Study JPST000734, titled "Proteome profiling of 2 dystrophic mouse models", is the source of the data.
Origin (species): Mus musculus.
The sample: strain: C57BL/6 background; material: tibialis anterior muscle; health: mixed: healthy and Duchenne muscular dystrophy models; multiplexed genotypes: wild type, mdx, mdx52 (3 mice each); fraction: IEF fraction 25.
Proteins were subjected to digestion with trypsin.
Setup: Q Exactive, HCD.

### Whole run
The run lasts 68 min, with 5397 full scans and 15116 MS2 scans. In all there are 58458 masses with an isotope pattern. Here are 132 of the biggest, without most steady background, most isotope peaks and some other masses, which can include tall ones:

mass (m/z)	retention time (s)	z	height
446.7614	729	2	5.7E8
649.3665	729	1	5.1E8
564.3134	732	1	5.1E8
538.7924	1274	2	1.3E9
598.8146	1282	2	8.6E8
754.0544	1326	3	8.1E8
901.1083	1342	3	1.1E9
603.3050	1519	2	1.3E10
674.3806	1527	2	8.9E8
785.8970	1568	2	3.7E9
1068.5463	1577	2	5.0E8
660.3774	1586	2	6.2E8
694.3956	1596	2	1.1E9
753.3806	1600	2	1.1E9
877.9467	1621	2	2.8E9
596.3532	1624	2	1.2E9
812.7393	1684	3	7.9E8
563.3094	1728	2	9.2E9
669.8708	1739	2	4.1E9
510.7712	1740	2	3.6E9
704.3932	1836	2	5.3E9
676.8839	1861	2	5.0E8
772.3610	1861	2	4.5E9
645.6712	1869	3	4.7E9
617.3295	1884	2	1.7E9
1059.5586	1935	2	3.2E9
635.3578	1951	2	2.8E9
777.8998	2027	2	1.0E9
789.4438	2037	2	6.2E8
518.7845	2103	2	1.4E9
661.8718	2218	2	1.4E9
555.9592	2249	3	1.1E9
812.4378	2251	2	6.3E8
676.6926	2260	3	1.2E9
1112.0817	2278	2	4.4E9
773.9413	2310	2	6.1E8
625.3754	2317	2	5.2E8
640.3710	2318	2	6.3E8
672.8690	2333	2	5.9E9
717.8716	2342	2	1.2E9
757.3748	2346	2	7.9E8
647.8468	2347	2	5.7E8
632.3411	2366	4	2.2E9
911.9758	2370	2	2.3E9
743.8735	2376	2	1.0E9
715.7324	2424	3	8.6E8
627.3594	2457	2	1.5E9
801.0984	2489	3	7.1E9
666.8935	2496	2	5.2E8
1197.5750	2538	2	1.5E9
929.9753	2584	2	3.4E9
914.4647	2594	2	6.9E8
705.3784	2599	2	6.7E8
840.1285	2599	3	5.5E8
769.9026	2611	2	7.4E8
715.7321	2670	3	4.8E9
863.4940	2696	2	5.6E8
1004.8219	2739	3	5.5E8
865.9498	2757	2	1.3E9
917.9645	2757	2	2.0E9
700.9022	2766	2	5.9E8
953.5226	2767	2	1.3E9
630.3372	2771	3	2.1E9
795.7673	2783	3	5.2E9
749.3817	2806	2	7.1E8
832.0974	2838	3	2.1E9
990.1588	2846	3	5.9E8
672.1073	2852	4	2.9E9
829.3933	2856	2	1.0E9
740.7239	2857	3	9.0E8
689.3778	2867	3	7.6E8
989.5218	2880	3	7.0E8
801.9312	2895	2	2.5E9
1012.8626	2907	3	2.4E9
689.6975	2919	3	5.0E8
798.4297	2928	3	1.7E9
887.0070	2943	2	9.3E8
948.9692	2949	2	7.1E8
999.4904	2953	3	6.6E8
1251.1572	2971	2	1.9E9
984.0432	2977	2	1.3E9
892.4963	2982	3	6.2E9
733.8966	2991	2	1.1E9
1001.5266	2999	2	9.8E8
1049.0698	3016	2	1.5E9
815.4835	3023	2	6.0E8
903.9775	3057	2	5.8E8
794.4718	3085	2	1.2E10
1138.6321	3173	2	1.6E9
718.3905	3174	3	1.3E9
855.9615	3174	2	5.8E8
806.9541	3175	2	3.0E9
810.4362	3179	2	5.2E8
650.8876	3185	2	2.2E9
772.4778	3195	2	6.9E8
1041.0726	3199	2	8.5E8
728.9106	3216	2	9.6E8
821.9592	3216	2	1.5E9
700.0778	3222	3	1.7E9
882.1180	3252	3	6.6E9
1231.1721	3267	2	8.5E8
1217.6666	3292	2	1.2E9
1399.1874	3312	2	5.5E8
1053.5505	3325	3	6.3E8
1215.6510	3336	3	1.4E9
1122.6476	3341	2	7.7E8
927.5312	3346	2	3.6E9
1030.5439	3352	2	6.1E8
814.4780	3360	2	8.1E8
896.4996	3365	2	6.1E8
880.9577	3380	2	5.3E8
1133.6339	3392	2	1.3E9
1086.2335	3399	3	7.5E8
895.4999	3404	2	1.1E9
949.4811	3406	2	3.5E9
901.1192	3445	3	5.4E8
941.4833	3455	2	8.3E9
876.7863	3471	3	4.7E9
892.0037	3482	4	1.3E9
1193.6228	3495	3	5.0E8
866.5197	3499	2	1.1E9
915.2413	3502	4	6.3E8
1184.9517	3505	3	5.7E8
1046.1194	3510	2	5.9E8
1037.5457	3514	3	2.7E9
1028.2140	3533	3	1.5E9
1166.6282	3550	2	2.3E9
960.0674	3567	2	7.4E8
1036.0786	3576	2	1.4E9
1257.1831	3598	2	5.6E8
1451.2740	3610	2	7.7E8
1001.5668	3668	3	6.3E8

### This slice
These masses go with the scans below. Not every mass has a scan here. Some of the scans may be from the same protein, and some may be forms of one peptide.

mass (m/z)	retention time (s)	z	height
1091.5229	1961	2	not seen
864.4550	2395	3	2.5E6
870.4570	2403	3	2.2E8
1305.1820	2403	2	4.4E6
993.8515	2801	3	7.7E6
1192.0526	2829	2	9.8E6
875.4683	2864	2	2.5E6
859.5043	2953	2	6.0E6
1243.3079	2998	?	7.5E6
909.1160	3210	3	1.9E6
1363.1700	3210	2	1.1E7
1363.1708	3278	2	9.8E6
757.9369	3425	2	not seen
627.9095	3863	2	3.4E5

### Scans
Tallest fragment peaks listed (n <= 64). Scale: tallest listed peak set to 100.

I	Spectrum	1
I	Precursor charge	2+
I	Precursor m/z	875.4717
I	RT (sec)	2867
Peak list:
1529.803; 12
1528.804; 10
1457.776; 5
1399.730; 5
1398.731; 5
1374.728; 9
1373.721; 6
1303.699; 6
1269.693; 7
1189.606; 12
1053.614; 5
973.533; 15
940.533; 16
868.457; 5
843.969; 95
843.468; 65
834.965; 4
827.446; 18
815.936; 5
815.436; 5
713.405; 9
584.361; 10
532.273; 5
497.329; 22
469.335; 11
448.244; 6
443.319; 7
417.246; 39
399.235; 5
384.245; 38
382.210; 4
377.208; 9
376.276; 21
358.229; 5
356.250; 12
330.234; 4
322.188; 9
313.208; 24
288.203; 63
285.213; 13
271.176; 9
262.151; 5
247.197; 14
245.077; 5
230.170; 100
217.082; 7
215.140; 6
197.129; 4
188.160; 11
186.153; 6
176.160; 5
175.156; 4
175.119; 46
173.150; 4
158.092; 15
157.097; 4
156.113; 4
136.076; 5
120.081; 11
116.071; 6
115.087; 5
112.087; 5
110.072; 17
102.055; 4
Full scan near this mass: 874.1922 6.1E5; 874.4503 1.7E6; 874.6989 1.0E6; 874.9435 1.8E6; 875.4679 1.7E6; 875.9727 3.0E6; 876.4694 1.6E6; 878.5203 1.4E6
Annotated peaks:
mz,ion
175.119,y1
288.203,y2
417.246,y3
532.273,y4
973.533,y9
1189.606,y11
1373.721,y13
377.208,b1
448.244,b2
158.092,y1-NH3
271.176,y2-NH3
399.235,y3-H2O
384.245,b2-CH4SO
497.329,b3-CH4SO
584.361,b4-CH4SO
713.405,b5-CH4SO
827.446,b7-CH4SO
940.533,b8-CH4SO
1053.614,b9-CH4SO
1269.693,b11-CH4SO
1398.731,b12-CH4SO
843.468,parent-CH4SO++
102.055,immonium E
112.087,immonium R-NH3
230.170,tag ion
843.969,parent-CH4SO++ M+1
1374.728,y13 M+1
1399.730,b12-CH4SO M+1
Candidate peptides:
* [+229.1629]-M[+15.9949]AISEGGLLTDEIR | 0.99
Protein: TBC1 domain family member 20 (Tbc1d20, Q9D9I4)

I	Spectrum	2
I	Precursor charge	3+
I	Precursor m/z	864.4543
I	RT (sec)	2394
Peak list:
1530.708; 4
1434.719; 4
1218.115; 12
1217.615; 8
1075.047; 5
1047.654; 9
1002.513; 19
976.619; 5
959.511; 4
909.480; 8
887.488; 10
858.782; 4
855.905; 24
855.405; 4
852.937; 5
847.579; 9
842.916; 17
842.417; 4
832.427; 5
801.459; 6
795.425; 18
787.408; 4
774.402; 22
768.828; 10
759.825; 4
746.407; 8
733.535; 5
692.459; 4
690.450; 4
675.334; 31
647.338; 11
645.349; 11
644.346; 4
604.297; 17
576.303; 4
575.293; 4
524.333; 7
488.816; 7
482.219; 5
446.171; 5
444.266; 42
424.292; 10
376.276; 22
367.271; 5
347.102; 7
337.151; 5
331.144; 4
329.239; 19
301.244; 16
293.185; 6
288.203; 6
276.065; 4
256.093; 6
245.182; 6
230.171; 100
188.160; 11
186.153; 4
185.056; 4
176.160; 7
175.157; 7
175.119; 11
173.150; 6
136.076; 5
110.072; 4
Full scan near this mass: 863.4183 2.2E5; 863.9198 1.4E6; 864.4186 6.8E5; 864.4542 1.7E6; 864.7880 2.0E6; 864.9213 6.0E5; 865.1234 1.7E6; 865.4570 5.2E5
Annotated peaks:
mz,ion
376.276,y1
733.535,y2
367.271,y2++
847.579,y3
424.292,y3++
976.619,y4
488.816,y4++
1047.654,y5
524.333,y5++
795.425,y10++
852.937,y11++
909.480,y12++
329.239,b1
444.266,b2
604.297,b3
675.334,b4
774.402,b5
887.488,b6
1002.513,b7
301.244,a1
576.303,a3
647.338,a4
746.407,a5
858.782,parent-NH3+++
276.065,internal DC[+57.0215]
331.144,internal C[+57.0215]AV
347.102,internal DC[+57.0215]A
446.171,internal DC[+57.0215]AV
230.171,tag ion
Candidate peptides:
* [+229.1629]-VDC[+57.0215]AVLDC[+57.0215]ED[-18.0106]GVAENK[+229.1629]K[+229.1629] | 0.75
* [+229.1629]-VDC[+57.0215]AVLDC[+57.0215]E[-18.0106]DGVAENK[+229.1629]K[+229.1629] | 0.10
Localization is not certain.
Protein: Citramalyl-CoA lyase, mitochondrial (Clybl, Q8R4N0)

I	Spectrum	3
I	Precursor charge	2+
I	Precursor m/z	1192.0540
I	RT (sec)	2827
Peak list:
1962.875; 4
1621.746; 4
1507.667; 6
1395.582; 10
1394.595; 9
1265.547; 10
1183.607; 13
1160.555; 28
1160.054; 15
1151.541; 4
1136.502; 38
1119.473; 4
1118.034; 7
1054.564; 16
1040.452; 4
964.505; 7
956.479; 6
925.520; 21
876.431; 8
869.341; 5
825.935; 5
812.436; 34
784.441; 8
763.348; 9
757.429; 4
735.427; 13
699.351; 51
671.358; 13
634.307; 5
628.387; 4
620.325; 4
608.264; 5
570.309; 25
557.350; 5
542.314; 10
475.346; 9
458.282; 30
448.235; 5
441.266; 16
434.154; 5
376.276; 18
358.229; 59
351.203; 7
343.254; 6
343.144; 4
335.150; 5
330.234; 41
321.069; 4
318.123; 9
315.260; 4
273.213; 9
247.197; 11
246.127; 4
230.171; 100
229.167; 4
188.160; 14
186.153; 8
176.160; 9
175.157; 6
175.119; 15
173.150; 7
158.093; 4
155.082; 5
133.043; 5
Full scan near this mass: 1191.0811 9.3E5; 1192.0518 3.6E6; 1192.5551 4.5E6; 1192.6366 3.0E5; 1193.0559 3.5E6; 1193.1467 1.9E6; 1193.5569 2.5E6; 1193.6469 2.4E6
Annotated peaks:
mz,ion
175.119,y1
335.150,y2
448.235,y3
608.264,y4
869.341,y6
1136.502,y9
1265.547,y10
1394.595,y11
1507.667,y12
358.229,b1
634.307,b3
763.348,b4
876.431,b5
158.093,y1-NH3
318.123,y2-NH3
1119.473,y9-NH3
441.266,b2-CH4SO
570.309,b3-CH4SO
699.351,b4-CH4SO
812.436,b5-CH4SO
925.520,b6-CH4SO
1054.564,b7-CH4SO
1183.607,b8-CH4SO
330.234,a1
1160.054,parent-CH4SO++
434.154,internal C[+57.0215]C[+57.0215]I
133.043,immonium C(cam)
230.171,tag ion
1160.555,parent-CH4SO++ M+1
Candidate peptides:
* [+229.1629]-QM[+15.9949]EELIEEPGLTC[+57.0215]C[+57.0215]IC[+57.0215]R | 0.99
Protein: E3 ubiquitin-protein ligase UBR4 (Ubr4, A2AN08)

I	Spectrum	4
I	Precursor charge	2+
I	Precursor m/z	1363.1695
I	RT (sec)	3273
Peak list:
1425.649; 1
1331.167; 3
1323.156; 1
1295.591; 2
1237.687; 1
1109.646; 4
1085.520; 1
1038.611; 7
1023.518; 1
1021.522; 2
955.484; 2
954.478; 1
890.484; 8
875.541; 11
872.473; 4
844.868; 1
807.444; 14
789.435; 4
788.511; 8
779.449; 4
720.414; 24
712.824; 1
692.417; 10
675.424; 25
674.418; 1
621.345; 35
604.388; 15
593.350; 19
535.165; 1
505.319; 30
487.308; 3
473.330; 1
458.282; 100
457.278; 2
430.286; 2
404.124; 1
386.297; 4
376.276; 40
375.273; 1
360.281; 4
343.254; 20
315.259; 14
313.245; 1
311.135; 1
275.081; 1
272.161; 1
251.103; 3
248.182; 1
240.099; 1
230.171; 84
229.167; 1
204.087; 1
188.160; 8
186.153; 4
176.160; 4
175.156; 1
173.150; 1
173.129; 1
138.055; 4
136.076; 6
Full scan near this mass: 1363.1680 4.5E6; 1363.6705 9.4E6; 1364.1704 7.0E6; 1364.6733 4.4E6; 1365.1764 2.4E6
Annotated peaks:
mz,ion
376.276,y1
505.319,y2
604.388,y3
675.424,y4
788.511,y5
875.541,y6
1038.611,y7
1109.646,y8
343.254,b1
458.282,b2
621.345,b3
720.414,b4
807.444,b5
954.478,b6
1085.520,b7
487.308,y2-H2O
789.435,b5-H2O
890.484,b6-CH4SO
1021.522,b7-CH4SO
1295.591,b9-CH4SO
315.259,a1
430.286,a2
593.350,a3
692.417,a4
779.449,a5
1331.167,parent-CH4SO++
251.103,internal YS
272.161,internal SIA
275.081,internal C[+57.0215]N
404.124,internal C[+57.0215]NE
535.165,internal MC[+57.0215]NE
136.076,immonium Y
230.171,tag ion
Candidate peptides:
* [+229.1629]-LDYVSM[+15.9949]MC[+57.0215]NEQAYSIAVEK[+229.1629] | 0.85
* [+229.1629]-LDYVSMM[+15.9949]C[+57.0215]NEQAYSIAVEK[+229.1629] | 0.15
Localization is not certain.
Protein: NADH dehydrogenase [ubiquinone] iron-sulfur protein 2, mitochondrial (Ndufs2, Q91WD5)

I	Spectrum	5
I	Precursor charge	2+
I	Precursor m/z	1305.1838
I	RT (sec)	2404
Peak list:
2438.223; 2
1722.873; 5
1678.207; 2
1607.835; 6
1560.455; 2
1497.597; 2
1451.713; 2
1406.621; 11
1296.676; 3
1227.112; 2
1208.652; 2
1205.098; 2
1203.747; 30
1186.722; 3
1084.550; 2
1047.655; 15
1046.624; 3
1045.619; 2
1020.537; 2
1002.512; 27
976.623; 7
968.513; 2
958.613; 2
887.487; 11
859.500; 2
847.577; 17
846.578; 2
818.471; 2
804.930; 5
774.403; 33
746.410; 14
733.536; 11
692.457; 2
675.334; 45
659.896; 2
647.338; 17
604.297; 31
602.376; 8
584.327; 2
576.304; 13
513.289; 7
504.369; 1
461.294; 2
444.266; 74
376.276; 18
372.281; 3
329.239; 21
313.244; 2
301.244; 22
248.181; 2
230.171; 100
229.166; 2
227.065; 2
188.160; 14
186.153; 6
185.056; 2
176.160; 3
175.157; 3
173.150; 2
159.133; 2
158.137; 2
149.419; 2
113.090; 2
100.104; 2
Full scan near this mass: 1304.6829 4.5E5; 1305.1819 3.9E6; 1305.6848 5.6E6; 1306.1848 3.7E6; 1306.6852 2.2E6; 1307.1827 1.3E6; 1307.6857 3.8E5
Annotated peaks:
mz,ion
376.276,y1
733.536,y2
847.577,y3
976.623,y4
1047.655,y5
1203.747,y7
659.896,y8++
1607.835,y10
1722.873,y11
329.239,b1
444.266,b2
604.297,b3
675.334,b4
774.403,b5
887.487,b6
1002.512,b7
1406.621,b10
958.613,y4-H2O
1186.722,y7-NH3
301.244,a1
576.304,a3
647.338,a4
746.410,a5
1296.676,parent-NH3++
230.171,tag ion
Candidate peptides:
* [+229.1629]-VDC[+57.0215]AVLDC[+57.0215]EDGVAENK[+229.1629]K[+229.1629] | 0.99
Protein: Citramalyl-CoA lyase, mitochondrial (Clybl, Q8R4N0)

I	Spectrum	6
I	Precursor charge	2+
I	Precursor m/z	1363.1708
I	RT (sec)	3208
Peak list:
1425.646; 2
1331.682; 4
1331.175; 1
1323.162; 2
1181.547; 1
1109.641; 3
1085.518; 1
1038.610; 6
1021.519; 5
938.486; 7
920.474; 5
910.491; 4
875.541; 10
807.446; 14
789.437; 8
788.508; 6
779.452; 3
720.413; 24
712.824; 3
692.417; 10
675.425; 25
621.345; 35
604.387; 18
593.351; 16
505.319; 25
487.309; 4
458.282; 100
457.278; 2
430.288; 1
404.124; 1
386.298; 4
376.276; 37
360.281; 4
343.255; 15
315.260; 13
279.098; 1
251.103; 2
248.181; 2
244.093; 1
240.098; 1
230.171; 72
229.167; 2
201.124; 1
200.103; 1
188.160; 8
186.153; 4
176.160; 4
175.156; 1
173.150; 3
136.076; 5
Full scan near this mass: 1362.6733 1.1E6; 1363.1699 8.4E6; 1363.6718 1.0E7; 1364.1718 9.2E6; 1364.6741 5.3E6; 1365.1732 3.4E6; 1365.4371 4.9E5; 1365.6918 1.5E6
Same precursor as scan 4. A modification may sit on another residue here, which would move the fragments between the two sites. Recurring here: scan 4's y1, y2, y3, y4, y5, y6, y7 and y8.
Annotated peaks:
mz,ion
376.276,y1
505.319,y2
604.387,y3
675.425,y4
788.508,y5
875.541,y6
1038.610,y7
1109.641,y8
343.255,b1
458.282,b2
621.345,b3
720.413,b4
807.446,b5
938.486,b6
1085.518,b7
487.309,y2-H2O
789.437,b5-H2O
920.474,b6-H2O
1021.519,b7-CH4SO
1181.547,b8-CH4SO
315.260,a1
430.288,a2
593.351,a3
692.417,a4
779.452,a5
910.491,a6
1331.175,parent-CH4SO++
200.103,internal QA
201.124,internal SI
244.093,internal NE
251.103,internal YS
279.098,internal DY
404.124,internal C[+57.0215]NE
136.076,immonium Y
230.171,tag ion
Candidate peptides:
* [+229.1629]-LDYVSMM[+15.9949]C[+57.0215]NEQAYSIAVEK[+229.1629] | 0.99
Protein: NADH dehydrogenase [ubiquinone] iron-sulfur protein 2, mitochondrial (Ndufs2, Q91WD5)

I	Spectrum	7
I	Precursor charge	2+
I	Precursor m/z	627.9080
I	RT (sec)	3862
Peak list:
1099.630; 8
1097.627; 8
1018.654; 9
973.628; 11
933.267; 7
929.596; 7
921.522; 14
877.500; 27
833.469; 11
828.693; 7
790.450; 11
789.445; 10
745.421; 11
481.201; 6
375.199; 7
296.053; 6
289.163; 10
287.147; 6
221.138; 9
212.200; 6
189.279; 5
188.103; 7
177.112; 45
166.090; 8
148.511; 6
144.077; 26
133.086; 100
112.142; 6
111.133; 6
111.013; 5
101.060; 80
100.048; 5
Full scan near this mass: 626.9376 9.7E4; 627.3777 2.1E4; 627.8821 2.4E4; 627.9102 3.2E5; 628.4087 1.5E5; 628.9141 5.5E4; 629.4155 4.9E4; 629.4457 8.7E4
Annotated peaks: no assignments
Candidate peptides: none found

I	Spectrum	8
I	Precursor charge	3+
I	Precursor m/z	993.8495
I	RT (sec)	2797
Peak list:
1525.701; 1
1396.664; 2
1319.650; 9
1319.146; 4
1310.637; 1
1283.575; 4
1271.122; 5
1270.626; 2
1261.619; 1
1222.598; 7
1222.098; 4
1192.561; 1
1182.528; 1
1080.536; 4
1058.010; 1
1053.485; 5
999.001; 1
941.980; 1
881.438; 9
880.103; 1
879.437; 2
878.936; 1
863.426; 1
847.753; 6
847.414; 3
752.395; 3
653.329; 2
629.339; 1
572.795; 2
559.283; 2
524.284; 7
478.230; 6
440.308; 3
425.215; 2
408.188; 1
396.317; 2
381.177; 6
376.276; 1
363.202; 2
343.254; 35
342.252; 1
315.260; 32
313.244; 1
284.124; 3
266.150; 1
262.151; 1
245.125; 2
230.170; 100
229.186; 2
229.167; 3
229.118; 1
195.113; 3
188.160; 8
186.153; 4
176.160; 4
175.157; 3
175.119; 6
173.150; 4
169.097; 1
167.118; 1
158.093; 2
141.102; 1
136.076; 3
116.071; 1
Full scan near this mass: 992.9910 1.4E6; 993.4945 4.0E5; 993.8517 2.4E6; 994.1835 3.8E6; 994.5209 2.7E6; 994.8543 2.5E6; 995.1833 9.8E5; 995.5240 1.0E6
Annotated peaks:
mz,ion
175.119,y1
262.151,y2
425.215,y3
524.284,y4
653.329,y5
752.395,y6
881.438,y7
1053.485,y9
1182.528,y10
1283.575,y11
1396.664,y12
1525.701,y13
941.980,y14++
999.001,y15++
1080.536,y16++
1222.098,y19++
1270.626,y20++
847.414,y20+++
1319.146,y21++
343.254,b1
440.308,b2
158.093,y1-NH3
245.125,y2-NH3
408.188,y3-NH3
863.426,y7-H2O
1261.619,y20-H2O++
1310.637,y21-NH3++
315.260,a1
141.102,internal PA-CO
167.118,internal PP-CO
169.097,internal PA
195.113,internal PP
229.118,internal EV
266.150,internal PPA
284.124,internal PAD
363.202,internal PPPA
381.177,internal PPAD
478.230,internal PPPAD
136.076,immonium Y
230.170,tag ion
847.753,y20+++ M+1
1222.598,y19++ M+1
1271.122,y20++ M+1
1319.650,y21++ M+1
Candidate peptides:
* [+229.1629]-LPPPADYNK[+229.1629]EITEGDEVEVYSR | 0.99
Protein: a variant or close relative of RNA-binding protein FXR1 (Fxr1, Q61584)

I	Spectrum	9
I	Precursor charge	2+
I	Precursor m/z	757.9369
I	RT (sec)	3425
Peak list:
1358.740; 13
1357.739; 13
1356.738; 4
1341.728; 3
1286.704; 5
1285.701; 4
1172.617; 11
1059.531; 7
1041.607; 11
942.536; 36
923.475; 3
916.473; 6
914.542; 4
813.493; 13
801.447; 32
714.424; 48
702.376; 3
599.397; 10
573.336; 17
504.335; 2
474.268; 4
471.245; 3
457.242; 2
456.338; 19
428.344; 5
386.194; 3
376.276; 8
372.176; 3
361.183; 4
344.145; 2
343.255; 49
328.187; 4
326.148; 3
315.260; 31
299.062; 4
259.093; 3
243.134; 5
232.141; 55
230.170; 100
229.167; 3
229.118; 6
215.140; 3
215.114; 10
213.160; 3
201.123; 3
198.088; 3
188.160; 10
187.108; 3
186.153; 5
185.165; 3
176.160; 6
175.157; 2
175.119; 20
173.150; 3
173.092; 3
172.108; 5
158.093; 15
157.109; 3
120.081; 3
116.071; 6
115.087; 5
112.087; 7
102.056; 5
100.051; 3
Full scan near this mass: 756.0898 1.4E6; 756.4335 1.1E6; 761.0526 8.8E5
Annotated peaks:
mz,ion
175.119,y1
232.141,y2
361.183,y3
474.268,y4
573.336,y5
702.376,y6
801.447,y7
916.473,y8
1059.531,y9
1172.617,y10
343.255,b1
456.338,b2
599.397,b3
714.424,b4
813.493,b5
942.536,b6
1041.607,b7
157.109,y1-H2O
158.093,y1-NH3
215.114,y2-NH3
457.242,y4-NH3
315.260,a1
428.344,a2
914.542,a6
185.165,internal VL-CO
201.123,internal VE-CO
213.160,internal VL
215.140,internal LE-CO
229.118,internal VE
243.134,internal LE
259.093,internal E[+14.0157]D
328.187,internal VEV
344.145,internal DVE
372.176,internal LE[+14.0157]D
471.245,internal LE[+14.0157]DV
102.056,immonium E
112.087,immonium R-NH3
230.170,tag ion
Candidate peptides:
* [+229.1629]-LLE[+14.0157]DVEVLEGR | 0.90
Protein: Striated muscle-specific serine/threonine-protein kinase (Speg, Q62407)

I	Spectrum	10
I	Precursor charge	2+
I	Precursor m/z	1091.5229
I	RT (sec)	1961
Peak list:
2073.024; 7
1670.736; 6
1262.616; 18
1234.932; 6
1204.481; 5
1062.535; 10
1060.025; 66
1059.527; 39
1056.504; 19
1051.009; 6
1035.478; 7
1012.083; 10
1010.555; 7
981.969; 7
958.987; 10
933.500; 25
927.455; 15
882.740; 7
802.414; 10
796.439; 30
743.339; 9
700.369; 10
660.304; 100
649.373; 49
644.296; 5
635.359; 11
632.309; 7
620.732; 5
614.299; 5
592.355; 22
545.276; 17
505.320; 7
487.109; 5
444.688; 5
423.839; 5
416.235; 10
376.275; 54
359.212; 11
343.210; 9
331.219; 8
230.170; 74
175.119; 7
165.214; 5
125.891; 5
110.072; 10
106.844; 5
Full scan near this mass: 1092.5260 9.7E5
Annotated peaks:
mz,ion
376.275,y1
505.320,y2
592.355,y3
649.373,y4
796.439,y5
933.500,y6
1062.535,y7
1262.616,y9
359.212,b1
416.235,b2
545.276,b3
660.304,b4
743.339,b5-CH4SO
1056.504,b8-CH4SO
331.219,a1
632.309,a4
1059.527,parent-CH4SO++
110.072,immonium H
230.170,tag ion
1060.025,parent-CH4SO++ M+1
Candidate peptides:
* [+229.1629]-EGEDM[+15.9949]IAEEHFGSEK[+229.1629] | 0.99
Protein: Spectrin beta chain, non-erythrocytic 1 (Sptbn1, Q62261)

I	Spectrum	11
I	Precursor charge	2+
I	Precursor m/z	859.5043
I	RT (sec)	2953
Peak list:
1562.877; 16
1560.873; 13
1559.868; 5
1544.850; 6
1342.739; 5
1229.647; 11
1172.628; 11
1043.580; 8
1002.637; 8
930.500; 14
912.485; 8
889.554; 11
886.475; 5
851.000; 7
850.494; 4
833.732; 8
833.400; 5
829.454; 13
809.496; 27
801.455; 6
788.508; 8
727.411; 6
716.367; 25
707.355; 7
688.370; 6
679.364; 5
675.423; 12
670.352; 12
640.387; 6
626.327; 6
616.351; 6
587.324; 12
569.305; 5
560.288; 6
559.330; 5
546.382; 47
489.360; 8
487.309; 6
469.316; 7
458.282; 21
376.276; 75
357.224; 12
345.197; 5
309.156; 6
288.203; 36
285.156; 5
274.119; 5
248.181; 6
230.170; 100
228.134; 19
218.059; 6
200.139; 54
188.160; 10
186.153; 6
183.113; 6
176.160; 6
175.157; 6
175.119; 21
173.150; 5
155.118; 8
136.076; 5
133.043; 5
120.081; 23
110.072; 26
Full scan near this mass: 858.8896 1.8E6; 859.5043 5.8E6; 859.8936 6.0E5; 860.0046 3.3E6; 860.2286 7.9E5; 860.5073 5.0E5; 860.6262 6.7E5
Annotated peaks:
mz,ion
376.276,y1
489.360,y2
546.382,y3
675.423,y4
788.508,y5
889.554,y6
1002.637,y7
458.282,b1
587.324,b2
716.367,b3
829.454,b4
930.500,b5
1043.580,b6
1172.628,b7
1229.647,b8
1342.739,b9
912.485,b5-H2O
559.330,a2
688.370,a3
801.455,a4
850.494,parent-H2O++
230.170,tag ion
851.000,parent-H2O++ M+1
Candidate peptides:
* [+229.1629]-K[+100.0160]EELTLEGIK[+229.1629] | 0.90
Protein: Eukaryotic initiation factor 4A-II (Eif4a2, P10630)

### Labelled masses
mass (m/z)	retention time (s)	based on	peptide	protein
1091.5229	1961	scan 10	[+229.1629]-EGEDM[+15.9949]IAEEHFGSEK[+229.1629]	Sptbn1
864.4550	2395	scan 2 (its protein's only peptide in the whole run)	[+229.1629]-VDC[+57.0215]AVLDC[+57.0215]ED[-18.0106]GVAENK[+229.1629]K[+229.1629] (site uncertain)	Clybl (rests on one peptide)
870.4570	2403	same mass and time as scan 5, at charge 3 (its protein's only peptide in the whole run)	[+229.1629]-VDC[+57.0215]AVLDC[+57.0215]EDGVAENK[+229.1629]K[+229.1629]	Clybl (rests on one peptide)
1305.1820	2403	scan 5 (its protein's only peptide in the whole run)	[+229.1629]-VDC[+57.0215]AVLDC[+57.0215]EDGVAENK[+229.1629]K[+229.1629]	Clybl (rests on one peptide)
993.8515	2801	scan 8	[+229.1629]-LPPPADYNK[+229.1629]EITEGDEVEVYSR	a variant or close relative of Fxr1
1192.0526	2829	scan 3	[+229.1629]-QM[+15.9949]EELIEEPGLTC[+57.0215]C[+57.0215]IC[+57.0215]R	Ubr4
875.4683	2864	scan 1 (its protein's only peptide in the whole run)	[+229.1629]-M[+15.9949]AISEGGLLTDEIR	Tbc1d20 (rests on one peptide)
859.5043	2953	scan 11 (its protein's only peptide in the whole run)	[+229.1629]-K[+100.0160]EELTLEGIK[+229.1629]	Eif4a2 (rests on one peptide)
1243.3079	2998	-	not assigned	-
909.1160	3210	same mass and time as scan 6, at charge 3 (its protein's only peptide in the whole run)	[+229.1629]-LDYVSMM[+15.9949]C[+57.0215]NEQAYSIAVEK[+229.1629]	Ndufs2 (rests on one peptide)
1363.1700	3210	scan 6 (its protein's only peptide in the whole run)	[+229.1629]-LDYVSMM[+15.9949]C[+57.0215]NEQAYSIAVEK[+229.1629]	Ndufs2 (rests on one peptide)
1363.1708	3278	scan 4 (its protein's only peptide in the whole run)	[+229.1629]-LDYVSM[+15.9949]MC[+57.0215]NEQAYSIAVEK[+229.1629] (site uncertain)	Ndufs2 (rests on one peptide)
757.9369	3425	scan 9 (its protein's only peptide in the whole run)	[+229.1629]-LLE[+14.0157]DVEVLEGR	Speg (rests on one peptide)
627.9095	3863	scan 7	not assigned	-